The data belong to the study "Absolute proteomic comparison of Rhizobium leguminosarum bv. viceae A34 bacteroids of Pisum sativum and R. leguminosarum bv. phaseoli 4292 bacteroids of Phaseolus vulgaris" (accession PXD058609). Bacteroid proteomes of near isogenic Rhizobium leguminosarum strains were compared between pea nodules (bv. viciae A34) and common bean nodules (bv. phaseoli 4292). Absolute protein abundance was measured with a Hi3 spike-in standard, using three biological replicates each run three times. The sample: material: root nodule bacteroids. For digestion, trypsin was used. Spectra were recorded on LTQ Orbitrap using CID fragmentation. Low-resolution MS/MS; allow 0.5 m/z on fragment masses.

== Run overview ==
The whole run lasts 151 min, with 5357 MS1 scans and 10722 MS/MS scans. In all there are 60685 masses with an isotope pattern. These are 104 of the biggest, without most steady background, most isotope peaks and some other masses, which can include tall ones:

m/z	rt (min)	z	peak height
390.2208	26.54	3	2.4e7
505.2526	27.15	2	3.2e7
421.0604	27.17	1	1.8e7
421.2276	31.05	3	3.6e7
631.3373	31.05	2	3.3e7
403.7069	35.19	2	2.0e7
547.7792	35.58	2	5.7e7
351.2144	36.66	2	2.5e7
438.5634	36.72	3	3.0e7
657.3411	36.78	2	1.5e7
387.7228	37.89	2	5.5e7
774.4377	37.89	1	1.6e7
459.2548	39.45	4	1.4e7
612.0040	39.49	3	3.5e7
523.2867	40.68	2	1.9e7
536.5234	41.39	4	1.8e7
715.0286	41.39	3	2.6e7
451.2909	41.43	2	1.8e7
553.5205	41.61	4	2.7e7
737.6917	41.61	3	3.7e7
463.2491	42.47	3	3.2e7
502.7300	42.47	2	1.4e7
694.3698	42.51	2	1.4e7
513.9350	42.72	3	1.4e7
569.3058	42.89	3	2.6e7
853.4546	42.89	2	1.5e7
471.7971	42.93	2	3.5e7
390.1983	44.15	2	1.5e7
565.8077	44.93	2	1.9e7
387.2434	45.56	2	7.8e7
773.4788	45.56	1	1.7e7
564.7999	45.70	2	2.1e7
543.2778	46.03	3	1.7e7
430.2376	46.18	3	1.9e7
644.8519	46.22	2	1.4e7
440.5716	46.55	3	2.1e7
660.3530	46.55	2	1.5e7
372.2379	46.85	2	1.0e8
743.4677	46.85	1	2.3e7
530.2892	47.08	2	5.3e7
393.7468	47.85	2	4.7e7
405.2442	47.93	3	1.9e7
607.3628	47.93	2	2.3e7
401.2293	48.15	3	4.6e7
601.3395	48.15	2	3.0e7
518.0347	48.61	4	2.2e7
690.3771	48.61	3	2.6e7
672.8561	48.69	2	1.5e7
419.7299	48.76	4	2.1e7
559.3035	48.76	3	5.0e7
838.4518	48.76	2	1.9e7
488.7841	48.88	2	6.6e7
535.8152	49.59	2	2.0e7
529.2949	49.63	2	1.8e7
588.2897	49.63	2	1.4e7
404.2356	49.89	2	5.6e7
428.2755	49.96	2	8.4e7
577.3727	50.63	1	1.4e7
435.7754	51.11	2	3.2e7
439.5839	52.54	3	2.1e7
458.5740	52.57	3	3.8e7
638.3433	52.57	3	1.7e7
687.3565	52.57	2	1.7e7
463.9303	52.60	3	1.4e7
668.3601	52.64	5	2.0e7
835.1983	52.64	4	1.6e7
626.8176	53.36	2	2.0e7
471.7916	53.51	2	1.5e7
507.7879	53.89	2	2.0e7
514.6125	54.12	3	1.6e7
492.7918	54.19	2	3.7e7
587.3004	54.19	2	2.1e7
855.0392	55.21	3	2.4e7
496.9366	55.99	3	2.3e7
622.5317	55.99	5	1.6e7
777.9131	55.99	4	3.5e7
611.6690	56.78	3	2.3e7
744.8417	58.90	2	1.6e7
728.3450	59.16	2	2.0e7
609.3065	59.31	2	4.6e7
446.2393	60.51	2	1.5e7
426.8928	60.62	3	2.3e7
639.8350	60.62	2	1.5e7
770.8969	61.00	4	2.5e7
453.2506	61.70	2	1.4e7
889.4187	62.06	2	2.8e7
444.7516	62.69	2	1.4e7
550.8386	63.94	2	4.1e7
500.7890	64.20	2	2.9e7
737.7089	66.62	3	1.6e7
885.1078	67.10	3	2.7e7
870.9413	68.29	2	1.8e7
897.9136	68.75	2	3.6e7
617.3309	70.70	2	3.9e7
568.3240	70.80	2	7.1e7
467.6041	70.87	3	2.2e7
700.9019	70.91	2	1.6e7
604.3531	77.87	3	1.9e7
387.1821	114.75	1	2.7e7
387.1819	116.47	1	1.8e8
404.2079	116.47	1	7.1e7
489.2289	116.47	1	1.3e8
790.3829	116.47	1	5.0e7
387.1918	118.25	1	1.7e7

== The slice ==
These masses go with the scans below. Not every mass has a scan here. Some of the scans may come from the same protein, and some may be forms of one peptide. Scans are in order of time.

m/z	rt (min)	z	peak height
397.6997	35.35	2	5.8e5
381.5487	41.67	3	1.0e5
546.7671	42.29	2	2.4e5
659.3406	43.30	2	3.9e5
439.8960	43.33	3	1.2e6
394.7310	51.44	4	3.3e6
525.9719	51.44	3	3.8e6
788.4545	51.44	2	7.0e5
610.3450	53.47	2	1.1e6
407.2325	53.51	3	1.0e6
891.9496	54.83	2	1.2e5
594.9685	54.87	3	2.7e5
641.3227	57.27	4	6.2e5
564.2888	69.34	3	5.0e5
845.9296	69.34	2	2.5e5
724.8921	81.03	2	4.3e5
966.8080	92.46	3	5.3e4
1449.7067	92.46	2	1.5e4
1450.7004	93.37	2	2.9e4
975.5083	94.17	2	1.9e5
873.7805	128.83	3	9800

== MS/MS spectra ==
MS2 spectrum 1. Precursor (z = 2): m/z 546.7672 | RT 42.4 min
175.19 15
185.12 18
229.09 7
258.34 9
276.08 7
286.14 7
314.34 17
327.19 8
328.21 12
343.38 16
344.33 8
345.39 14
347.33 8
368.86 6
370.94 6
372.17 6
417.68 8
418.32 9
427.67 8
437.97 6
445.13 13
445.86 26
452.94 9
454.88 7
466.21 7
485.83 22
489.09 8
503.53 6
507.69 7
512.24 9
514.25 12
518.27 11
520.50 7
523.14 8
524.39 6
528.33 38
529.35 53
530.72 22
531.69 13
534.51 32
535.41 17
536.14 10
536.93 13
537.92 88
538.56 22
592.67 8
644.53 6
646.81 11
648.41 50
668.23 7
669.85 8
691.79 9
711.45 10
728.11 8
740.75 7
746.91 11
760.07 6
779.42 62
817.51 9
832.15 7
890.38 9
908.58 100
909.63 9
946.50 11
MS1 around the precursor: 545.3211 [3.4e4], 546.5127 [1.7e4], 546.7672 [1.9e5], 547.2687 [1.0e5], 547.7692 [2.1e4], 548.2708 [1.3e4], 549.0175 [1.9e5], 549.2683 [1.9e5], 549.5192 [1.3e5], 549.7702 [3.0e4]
Identified fragments: y2 (276.08) | y3 (347.33) | y4 (418.32) | y6 (648.41) | y7 (779.42) | y8 (908.58) | y8++ (454.88) | b2 (185.12) | b3 (314.34) | b4 (445.13) | b8 (817.51) | b9 (946.50) | y8-H2O (890.38) | b5-H2O (528.33) | a3 (286.14) | parent-H2O++ (537.92) | y8 iso1 (909.63)
Leading candidate: ALEMTEAAEK
Probability correct: 99%
Source protein: Oxidoreductase (B5P46_27700, A0A4Q1TKM8)

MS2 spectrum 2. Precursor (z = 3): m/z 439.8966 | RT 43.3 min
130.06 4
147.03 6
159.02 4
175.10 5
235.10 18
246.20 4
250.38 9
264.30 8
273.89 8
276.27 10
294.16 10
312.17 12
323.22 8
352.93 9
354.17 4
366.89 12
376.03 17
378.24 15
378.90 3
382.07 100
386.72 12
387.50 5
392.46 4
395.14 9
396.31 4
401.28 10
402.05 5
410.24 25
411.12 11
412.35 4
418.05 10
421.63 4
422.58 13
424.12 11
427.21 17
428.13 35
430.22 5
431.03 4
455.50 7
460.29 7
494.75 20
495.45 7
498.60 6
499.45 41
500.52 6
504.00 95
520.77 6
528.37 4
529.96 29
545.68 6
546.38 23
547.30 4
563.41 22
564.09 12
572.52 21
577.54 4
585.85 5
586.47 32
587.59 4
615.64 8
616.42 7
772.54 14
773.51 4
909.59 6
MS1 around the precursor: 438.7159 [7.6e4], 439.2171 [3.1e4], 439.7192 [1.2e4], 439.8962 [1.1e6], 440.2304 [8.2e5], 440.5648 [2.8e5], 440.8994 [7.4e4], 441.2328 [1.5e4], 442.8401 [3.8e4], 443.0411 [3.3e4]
Identified fragments: y5 (499.45) | y5++ (250.38) | y7 (772.54) | y7++ (386.72) | y8 (909.59) | y8++ (455.50) | y9++ (504.00) | y10++ (572.52) | y10+++ (382.07) | b2 (175.10) | b3 (312.17) | b5 (546.38) | b6++ (366.89) | b7++ (410.24) | b10++ (529.96) | y10-H2O++ (563.41) | b5-H2O (528.37) | b7-H2O++ (401.28) | b5++ or b7+++ (273.89) | b3-H2O or y6++ (294.16) | y6 or b11++ (586.47) | y5 iso1 (500.52) | b5 iso1 (547.30) | y7 iso1 (773.51)
Leading candidate: SSHPHWSPAAIK
Probability correct: 99%
Source protein: Subtilisin-like protease (PHAVU_003G214100g, V7CBN8, Phaseolus vulgaris)

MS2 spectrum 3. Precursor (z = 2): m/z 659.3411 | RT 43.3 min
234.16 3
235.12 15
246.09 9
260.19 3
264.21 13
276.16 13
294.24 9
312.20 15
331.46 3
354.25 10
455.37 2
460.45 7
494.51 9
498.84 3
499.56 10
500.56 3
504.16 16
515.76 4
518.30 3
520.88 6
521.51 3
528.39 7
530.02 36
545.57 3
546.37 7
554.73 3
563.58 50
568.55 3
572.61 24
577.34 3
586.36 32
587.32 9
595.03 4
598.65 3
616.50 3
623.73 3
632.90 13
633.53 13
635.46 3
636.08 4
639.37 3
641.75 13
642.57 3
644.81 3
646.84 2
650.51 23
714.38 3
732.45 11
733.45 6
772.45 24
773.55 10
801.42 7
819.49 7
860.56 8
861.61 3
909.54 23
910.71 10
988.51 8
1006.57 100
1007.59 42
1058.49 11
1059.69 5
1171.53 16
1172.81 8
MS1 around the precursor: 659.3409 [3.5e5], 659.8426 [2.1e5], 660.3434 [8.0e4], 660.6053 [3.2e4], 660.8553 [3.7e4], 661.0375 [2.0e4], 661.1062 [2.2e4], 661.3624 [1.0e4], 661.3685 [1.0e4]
The same neutral mass as scan 2, at another charge and at about the same time. Shared peaks include scan 2's b3, b5, b10++, y7, y8, y8++ and y10++.
Identified fragments: y2 (260.19) | y6 (586.36) | y7 (772.45) | y8 (909.54) | y8++ (455.37) | y9 (1006.57) | y10++ (572.61) | b3 (312.20) | b5 (546.37) | b6 (732.45) | b7 (819.49) | b10 (1058.49) | b10++ (530.02) | b11 (1171.53) | y9-H2O (988.51) | y10-H2O++ (563.58) | b5-H2O (528.39) | b6-H2O (714.38) | b7-H2O (801.42) | a5 (518.30) | parent-H2O++ (650.51) | y6 iso1 (587.32) | b6 iso1 (733.45) | y7 iso1 (773.55) | y8 iso1 (910.71) | y9 iso1 (1007.59) | b10 iso1 (1059.69)
Leading candidate: SSHPHWSPAAIK
Probability correct: 99%
Source protein: Subtilisin-like protease (PHAVU_003G214100g, V7CBN8, Phaseolus vulgaris)

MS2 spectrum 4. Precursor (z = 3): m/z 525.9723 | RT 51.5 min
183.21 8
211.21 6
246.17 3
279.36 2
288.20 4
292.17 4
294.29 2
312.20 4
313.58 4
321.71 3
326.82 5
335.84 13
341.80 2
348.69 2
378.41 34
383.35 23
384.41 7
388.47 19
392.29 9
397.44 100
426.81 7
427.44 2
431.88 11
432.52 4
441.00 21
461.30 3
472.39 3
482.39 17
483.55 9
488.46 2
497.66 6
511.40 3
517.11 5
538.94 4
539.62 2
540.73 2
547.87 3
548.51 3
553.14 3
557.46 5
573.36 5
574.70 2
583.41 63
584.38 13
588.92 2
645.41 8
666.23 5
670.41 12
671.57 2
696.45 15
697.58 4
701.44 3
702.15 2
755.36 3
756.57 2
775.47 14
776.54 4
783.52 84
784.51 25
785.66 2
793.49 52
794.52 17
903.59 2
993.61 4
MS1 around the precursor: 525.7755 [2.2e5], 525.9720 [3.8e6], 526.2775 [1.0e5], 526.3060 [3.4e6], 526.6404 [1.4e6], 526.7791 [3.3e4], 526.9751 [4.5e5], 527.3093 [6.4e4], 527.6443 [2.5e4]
Identified fragments: y2 (246.17) | y3 (383.35) | y4 (482.39) | y5 (583.41) | y6 (696.45) | y7 (793.49) | y7++ (397.44) | y10++ (553.14) | b4 (472.39) | b5 (573.36) | b6 (670.41) | b6++ (335.84) | b7 (783.52) | b7++ (392.29) | b8++ (441.00) | b9 (993.61) | b10++ (547.87) | b13++ (701.44) | y7-H2O++ (388.47) | b2-H2O (183.21) | b8-H2O++ (431.88) | y3 iso1 (384.41) | y5 iso1 (584.38) | b6 iso1 (671.57) | y6 iso1 (697.58) | b7 iso1 (784.51) | y7 iso1 (794.52)
Leading candidate: LSRDTPLPITVHAR
Probability correct: 99%
Source protein: Nitrogen fixation protein NifT (GGE66_006455, A0A7W9ZYZ6)

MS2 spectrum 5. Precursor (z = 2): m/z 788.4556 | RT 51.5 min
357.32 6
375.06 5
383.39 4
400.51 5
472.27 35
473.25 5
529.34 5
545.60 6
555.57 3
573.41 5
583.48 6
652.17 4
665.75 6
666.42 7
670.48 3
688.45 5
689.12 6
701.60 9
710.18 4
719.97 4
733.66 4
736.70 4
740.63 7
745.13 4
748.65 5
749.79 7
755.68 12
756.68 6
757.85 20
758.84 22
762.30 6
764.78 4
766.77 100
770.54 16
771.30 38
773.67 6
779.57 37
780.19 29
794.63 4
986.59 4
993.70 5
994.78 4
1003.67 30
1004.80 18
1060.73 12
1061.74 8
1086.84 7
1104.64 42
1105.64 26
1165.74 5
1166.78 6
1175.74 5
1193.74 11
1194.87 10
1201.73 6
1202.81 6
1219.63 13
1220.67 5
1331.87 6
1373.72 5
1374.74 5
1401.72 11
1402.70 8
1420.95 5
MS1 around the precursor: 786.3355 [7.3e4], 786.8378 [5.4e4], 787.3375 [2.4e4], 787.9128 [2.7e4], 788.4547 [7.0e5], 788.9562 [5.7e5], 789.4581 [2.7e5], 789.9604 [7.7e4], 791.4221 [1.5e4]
Same neutral mass as scan 4, at another charge and at about the same time. Recurring here: that scan's b4, b5, b6, b9, b13++ and y5.
Identified fragments: y5 (583.48) | y9 (1003.67) | y10 (1104.64) | y11 (1219.63) | y12++ (688.45) | b3 (357.32) | b4 (472.27) | b5 (573.41) | b6 (670.48) | b9 (993.70) | b11 (1193.74) | b13 (1401.72) | b13++ (701.60) | y9-NH3 (986.59) | y11-H2O (1201.73) | b11-H2O (1175.74) | a11 (1165.74) | parent-H2O++ (779.57) | b4 iso1 (473.25) | b9 iso1 (994.78) | y9 iso1 (1004.80) | y10 iso1 (1105.64) | b11 iso1 (1194.87) | y11 iso1 (1220.67) | b13 iso1 (1402.70)
Leading candidate: LSRDTPLPITVHAR
Probability correct: 99%
Source protein: Nitrogen fixation protein NifT (GGE66_006455, A0A7W9ZYZ6)

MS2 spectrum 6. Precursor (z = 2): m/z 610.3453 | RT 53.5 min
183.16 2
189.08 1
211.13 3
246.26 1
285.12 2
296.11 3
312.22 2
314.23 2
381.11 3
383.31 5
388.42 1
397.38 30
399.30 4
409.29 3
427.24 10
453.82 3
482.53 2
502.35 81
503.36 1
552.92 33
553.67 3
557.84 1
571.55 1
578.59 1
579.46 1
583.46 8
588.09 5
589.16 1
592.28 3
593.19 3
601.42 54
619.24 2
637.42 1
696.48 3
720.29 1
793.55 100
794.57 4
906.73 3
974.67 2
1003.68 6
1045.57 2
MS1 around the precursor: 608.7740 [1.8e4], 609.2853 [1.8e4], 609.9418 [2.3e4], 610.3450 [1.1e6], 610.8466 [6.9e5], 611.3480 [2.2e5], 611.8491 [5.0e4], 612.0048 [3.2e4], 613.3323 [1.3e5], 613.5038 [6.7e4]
Against scan 4, this peptide measures about 356.22 Da lighter. The peaks in common include that scan's y2, y3, y4, y5, y6, y7, y7++ and y10++. Shifted by that mass: scan 4's b6 to 314.23 (b3 here), b7 to 427.24 (b4 here), b9 to 637.42 (b6 here).
Identified fragments: y2 (246.26) | y3 (383.31) | y4 (482.53) | y5 (583.46) | y6 (696.48) | y7 (793.55) | y7++ (397.38) | y8 (906.73) | y8++ (453.82) | y9 (1003.68) | y9++ (502.35) | y10++ (552.92) | b3 (314.23) | b4 (427.24) | b6 (637.42) | b9 (974.67) | b3-H2O (296.11) | b4-H2O (409.29) | a4 (399.30) | parent-H2O++ (601.42) | y7 iso1 (794.57)
Leading candidate: DTPLPITVHAR
Probability correct: 99%
Source protein: Nitrogen fixation protein NifT (GGE66_006455, A0A7W9ZYZ6)

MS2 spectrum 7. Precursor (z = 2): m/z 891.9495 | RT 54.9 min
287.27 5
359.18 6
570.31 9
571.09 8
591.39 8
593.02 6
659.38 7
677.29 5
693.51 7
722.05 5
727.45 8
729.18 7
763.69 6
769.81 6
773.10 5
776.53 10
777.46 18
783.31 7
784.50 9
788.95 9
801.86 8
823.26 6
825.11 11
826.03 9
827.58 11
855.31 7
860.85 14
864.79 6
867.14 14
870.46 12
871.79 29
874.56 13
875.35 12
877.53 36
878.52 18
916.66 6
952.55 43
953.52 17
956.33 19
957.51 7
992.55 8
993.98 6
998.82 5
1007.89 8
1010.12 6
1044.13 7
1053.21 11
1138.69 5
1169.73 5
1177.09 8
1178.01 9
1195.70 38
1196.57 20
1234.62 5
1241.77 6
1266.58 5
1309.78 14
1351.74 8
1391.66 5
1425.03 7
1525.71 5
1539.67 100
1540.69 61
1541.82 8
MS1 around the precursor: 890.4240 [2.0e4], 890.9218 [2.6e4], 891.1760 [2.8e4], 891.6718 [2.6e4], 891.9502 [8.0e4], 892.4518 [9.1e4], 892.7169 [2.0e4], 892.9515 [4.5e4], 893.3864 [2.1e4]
Identified fragments: y7 (827.58) | y11 (1195.70) | b9 (784.50) | b11 (956.33) | b16 (1539.67) | b7-H2O (570.31) | b10-H2O (823.26) | b11 iso1 (957.51) | y11 iso1 (1196.57) | b16 iso1 (1540.69)
Leading candidate: TEGAGGDPVGDLKNIDPK
Probability correct: 90%
Source protein: Type IV secretory pathway protein AcvB (A4U53_22030, A0A179BRS5)

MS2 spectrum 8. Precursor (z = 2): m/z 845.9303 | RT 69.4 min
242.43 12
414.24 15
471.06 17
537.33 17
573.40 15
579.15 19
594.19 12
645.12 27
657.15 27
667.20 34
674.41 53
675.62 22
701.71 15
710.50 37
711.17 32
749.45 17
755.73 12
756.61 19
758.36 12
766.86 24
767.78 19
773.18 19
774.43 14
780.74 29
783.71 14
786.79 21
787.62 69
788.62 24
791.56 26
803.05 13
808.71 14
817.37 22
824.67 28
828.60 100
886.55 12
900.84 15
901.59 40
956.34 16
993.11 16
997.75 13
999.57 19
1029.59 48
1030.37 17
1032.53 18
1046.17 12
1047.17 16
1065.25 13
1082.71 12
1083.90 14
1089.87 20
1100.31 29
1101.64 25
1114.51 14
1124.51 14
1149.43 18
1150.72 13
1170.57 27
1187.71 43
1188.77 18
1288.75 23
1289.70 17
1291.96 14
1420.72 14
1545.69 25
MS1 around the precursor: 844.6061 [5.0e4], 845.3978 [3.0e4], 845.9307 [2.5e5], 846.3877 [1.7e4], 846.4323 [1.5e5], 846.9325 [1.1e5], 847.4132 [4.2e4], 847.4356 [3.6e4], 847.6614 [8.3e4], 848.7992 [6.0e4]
Identified fragments: y5 (674.41) | y6 (787.62) | y8 (1029.59) | y10 (1187.71) | y11 (1288.75) | y11++ (645.12) | y12++ (710.50) | b8 (791.56) | b14++ (773.18) | b6-H2O (573.40) | b9-H2O (886.55) | b10-H2O (999.57) | y6 iso1 (788.62) | y10 iso1 (1188.77) | y11 iso1 (1289.70)
Leading candidate: SAIMTSAEILNFEHK
Probability correct: 99%
Source protein: Subtilisin-like protease (PHAVU_003G214100g, V7CBN8, Phaseolus vulgaris)

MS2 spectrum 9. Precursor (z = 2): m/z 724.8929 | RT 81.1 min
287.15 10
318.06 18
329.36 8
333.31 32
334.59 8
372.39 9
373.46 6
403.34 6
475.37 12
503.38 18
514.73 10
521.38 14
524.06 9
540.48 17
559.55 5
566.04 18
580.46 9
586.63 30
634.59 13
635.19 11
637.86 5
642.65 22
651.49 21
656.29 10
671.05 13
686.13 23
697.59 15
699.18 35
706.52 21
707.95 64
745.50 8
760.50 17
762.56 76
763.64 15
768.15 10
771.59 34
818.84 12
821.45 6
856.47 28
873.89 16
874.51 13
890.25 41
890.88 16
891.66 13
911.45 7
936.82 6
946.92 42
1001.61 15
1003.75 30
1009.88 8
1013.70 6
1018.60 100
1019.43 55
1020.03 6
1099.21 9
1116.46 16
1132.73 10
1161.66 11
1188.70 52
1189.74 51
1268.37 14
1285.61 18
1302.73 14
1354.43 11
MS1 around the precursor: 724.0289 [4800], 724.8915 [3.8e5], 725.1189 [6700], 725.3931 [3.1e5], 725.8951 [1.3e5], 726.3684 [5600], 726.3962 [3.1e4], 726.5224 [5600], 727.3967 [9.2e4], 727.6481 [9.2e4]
Identified fragments: y2 (333.31) | y4 (503.38) | y5 (634.59) | y6 (762.56) | y7 (890.25) | y8 (1018.60) | y10 (1188.70) | y11++ (651.49) | b3 (318.06) | b5 (559.55) | b9 (1003.75) | b11 (1302.73) | y6-NH3 (745.50) | y8-NH3 (1001.61) | b11-NH3 (1285.61) | a4 (403.34) | y6 iso1 (763.64) | y8 iso1 (1019.43)
Leading candidate: FLGLQQQMGLWK
Probability correct: 99%
Source protein: Subtilisin-like protease (PHAVU_003G214100g, V7CBN8, Phaseolus vulgaris)

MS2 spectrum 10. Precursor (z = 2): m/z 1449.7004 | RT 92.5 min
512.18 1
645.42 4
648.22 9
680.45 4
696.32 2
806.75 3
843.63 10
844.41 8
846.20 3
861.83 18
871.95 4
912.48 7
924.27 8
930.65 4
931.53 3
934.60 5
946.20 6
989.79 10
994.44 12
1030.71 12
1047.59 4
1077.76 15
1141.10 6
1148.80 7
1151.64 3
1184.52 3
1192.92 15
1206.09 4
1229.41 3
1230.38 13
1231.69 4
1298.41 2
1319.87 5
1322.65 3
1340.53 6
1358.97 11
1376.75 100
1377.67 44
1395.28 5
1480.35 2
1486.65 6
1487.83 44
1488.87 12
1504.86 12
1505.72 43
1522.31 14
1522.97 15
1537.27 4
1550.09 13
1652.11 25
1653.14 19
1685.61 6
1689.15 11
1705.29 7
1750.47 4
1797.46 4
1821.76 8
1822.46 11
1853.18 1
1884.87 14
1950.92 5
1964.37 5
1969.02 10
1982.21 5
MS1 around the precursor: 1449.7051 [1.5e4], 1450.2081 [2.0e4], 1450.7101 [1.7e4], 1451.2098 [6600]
Identified fragments: y5 (645.42) | y7 (843.63) | y8 (930.65) | y9 (1077.76) | y10 (1192.92) | y12 (1376.75) | y13 (1504.86) | y14 (1652.11) | b10 (1047.59) | b11 (1148.80) | b14 (1522.97) | b17 (1821.76) | b18 (1969.02) | y12-H2O (1358.97) | y13-NH3 (1487.83) | b10-NH3 (1030.71) | b14-NH3 (1505.72) | b18-H2O (1950.92) | y8 iso1 (931.53) | y12 iso1 (1377.67) | y13-NH3 iso1 (1488.87) | y14 iso1 (1653.14)
Leading candidate: LGNGQEFDGETVFQPSDFSPTPLFLR
Probability correct: 90%
Source protein: Subtilisin-like protease (PHAVU_003G214100g, V7CBN8, Phaseolus vulgaris)

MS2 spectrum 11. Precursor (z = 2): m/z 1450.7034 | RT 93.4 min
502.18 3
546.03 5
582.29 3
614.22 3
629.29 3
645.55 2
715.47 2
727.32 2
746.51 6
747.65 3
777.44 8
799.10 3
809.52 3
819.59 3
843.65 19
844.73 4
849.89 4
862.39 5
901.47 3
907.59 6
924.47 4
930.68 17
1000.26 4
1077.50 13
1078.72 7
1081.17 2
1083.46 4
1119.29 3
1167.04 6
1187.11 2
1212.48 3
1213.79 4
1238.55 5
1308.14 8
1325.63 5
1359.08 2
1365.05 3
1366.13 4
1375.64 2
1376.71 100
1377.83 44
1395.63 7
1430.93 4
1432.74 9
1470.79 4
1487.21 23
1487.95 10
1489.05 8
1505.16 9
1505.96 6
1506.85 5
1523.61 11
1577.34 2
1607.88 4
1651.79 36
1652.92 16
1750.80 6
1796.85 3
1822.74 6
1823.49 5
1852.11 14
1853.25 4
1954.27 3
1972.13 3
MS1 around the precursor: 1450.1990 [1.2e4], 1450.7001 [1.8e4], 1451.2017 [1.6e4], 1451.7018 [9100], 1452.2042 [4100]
Identified fragments: y5 (645.55) | y6 (746.51) | y7 (843.65) | y8 (930.68) | y9 (1077.50) | y12 (1376.71) | y14 (1651.79) | y15 (1750.80) | y16 (1852.11) | b8 (862.39) | b13 (1395.63) | b14 (1523.61) | b17 (1822.74) | y13-NH3 (1487.95) | b6-H2O (582.29) | b9-H2O (901.47) | y6 iso1 (747.65) | y7 iso1 (844.73) | y12 iso1 (1377.83) | y13-NH3 iso1 (1489.05) | y14 iso1 (1652.92) | y16 iso1 (1853.25)
Leading candidate: LGN[Deamidated]GQEFDGETVFQPSDFSPTPLFLR isolated at M+1
Probability correct: 75%
Competing matches: LGNGQ[Deamidated]EFDGETVFQPSDFSPTPLFLR isolated at M+1, probability 15%
Source protein: Subtilisin-like protease (PHAVU_003G214100g, V7CBN8, Phaseolus vulgaris)

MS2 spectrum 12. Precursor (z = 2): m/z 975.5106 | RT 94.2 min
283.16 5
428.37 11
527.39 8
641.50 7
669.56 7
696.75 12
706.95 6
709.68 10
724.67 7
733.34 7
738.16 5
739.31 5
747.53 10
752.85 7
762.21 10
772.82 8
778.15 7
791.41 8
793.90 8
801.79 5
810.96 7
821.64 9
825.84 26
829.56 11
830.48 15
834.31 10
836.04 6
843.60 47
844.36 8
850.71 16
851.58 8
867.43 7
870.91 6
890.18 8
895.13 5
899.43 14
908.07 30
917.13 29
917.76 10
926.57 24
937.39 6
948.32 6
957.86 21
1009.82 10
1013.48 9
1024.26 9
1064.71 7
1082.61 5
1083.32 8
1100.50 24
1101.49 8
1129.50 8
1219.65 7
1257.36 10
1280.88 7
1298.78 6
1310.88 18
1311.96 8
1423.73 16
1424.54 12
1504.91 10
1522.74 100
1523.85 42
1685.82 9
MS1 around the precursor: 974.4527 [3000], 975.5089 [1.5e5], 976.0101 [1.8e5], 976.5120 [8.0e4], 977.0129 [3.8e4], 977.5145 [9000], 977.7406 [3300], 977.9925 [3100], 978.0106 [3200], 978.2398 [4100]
Identified fragments: y3 (428.37) | y4 (527.39) | y7 (850.71) | b8 (926.57) | b9 (1013.48) | b10 (1100.50) | b12 (1310.88) | b13 (1423.73) | b14 (1522.74) | b14++ (762.21) | b15 (1685.82) | b15++ (843.60) | b16++ (917.13) | b10-H2O (1082.61) | b14-H2O (1504.91) | y7 iso1 (851.58) | b10 iso1 (1101.49) | b12 iso1 (1311.96) | b13 iso1 (1424.54) | b14 iso1 (1523.85)
Leading candidate: WVSSEHTVSSPILVYFV
Probability correct: 99%
Source protein: Subtilisin-like protease (PHAVU_003G214100g, V7CBN8, Phaseolus vulgaris)

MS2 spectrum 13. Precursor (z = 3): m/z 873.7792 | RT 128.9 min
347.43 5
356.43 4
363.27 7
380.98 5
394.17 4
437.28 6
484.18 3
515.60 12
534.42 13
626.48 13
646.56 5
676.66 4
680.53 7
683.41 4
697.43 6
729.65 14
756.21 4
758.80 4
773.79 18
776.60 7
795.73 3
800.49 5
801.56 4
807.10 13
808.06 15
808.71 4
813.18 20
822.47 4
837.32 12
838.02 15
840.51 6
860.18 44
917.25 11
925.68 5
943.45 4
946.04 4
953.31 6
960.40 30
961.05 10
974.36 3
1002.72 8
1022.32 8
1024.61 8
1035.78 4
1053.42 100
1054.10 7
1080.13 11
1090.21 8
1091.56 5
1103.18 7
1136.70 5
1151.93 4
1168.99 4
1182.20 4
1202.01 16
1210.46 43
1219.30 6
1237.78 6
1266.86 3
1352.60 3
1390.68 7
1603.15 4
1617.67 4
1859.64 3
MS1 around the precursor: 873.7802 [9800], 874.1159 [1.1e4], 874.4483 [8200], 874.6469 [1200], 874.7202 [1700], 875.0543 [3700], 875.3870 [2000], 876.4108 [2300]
Identified fragments: y8 (840.51) | y10++ (534.42) | y18++ (960.40) | y19++ (1024.61) | y20++ (1053.42) | y22+++ (773.79) | y23++ (1210.46) | y23+++ (807.10) | b13 (1352.60) | y8-H2O (822.47)
Leading candidate: TVTNVGEANSSYEVTVKPPEGVDVK
Probability correct: 90%
Source protein: Subtilisin-like protease (PHAVU_003G214100g, V7CBN8, Phaseolus vulgaris)

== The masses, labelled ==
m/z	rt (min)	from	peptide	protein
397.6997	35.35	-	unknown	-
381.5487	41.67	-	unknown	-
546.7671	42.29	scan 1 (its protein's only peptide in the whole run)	ALEMTEAAEK	Oxidoreductase (A0A4Q1TKM8) (rests on one peptide)
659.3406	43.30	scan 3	SSHPHWSPAAIK	Subtilisin-like protease (V7CBN8)
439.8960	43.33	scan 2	SSHPHWSPAAIK	Subtilisin-like protease (V7CBN8)
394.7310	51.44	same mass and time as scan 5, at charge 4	LSRDTPLPITVHAR	Nitrogen fixation protein NifT (A0A7W9ZYZ6)
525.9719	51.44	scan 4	LSRDTPLPITVHAR	Nitrogen fixation protein NifT (A0A7W9ZYZ6)
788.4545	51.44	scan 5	LSRDTPLPITVHAR	Nitrogen fixation protein NifT (A0A7W9ZYZ6)
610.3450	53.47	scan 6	DTPLPITVHAR	Nitrogen fixation protein NifT (A0A7W9ZYZ6)
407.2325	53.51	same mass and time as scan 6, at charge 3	DTPLPITVHAR	Nitrogen fixation protein NifT (A0A7W9ZYZ6)
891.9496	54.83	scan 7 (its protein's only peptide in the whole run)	TEGAGGDPVGDLKNIDPK	Type IV secretory pathway protein AcvB (A0A179BRS5) (rests on one peptide)
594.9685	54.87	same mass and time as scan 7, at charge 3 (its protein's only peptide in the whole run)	TEGAGGDPVGDLKNIDPK	Type IV secretory pathway protein AcvB (A0A179BRS5) (rests on one peptide)
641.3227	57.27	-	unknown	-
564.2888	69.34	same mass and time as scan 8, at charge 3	SAIMTSAEILNFEHK	Subtilisin-like protease (V7CBN8)
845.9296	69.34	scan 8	SAIMTSAEILNFEHK	Subtilisin-like protease (V7CBN8)
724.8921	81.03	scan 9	FLGLQQQMGLWK	Subtilisin-like protease (V7CBN8)
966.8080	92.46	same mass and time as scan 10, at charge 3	LGNGQEFDGETVFQPSDFSPTPLFLR	Subtilisin-like protease (V7CBN8)
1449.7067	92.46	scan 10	LGNGQEFDGETVFQPSDFSPTPLFLR	Subtilisin-like protease (V7CBN8)
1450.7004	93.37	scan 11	LGN[Deamidated]GQEFDGETVFQPSDFSPTPLFLR isolated at M+1 (uncertain)	Subtilisin-like protease (V7CBN8)
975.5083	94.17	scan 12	WVSSEHTVSSPILVYFV	Subtilisin-like protease (V7CBN8)
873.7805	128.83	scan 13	TVTNVGEANSSYEVTVKPPEGVDVK	Subtilisin-like protease (V7CBN8)

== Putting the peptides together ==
- Scans 2, 3, 8, 9, 10, 11, 12 and 13: 6 peptides of Subtilisin-like protease (PHAVU_003G214100g, V7CBN8, Phaseolus vulgaris). These scans cover residues 122-133, 345-370, 551-577, 669-693 and 733-749 of its 749 residues.
- Scans 4, 5 and 6: 2 peptides of Nitrogen fixation protein NifT (GGE66_006455, A0A7W9ZYZ6). These scans cover residues 51-64 of its 70 residues.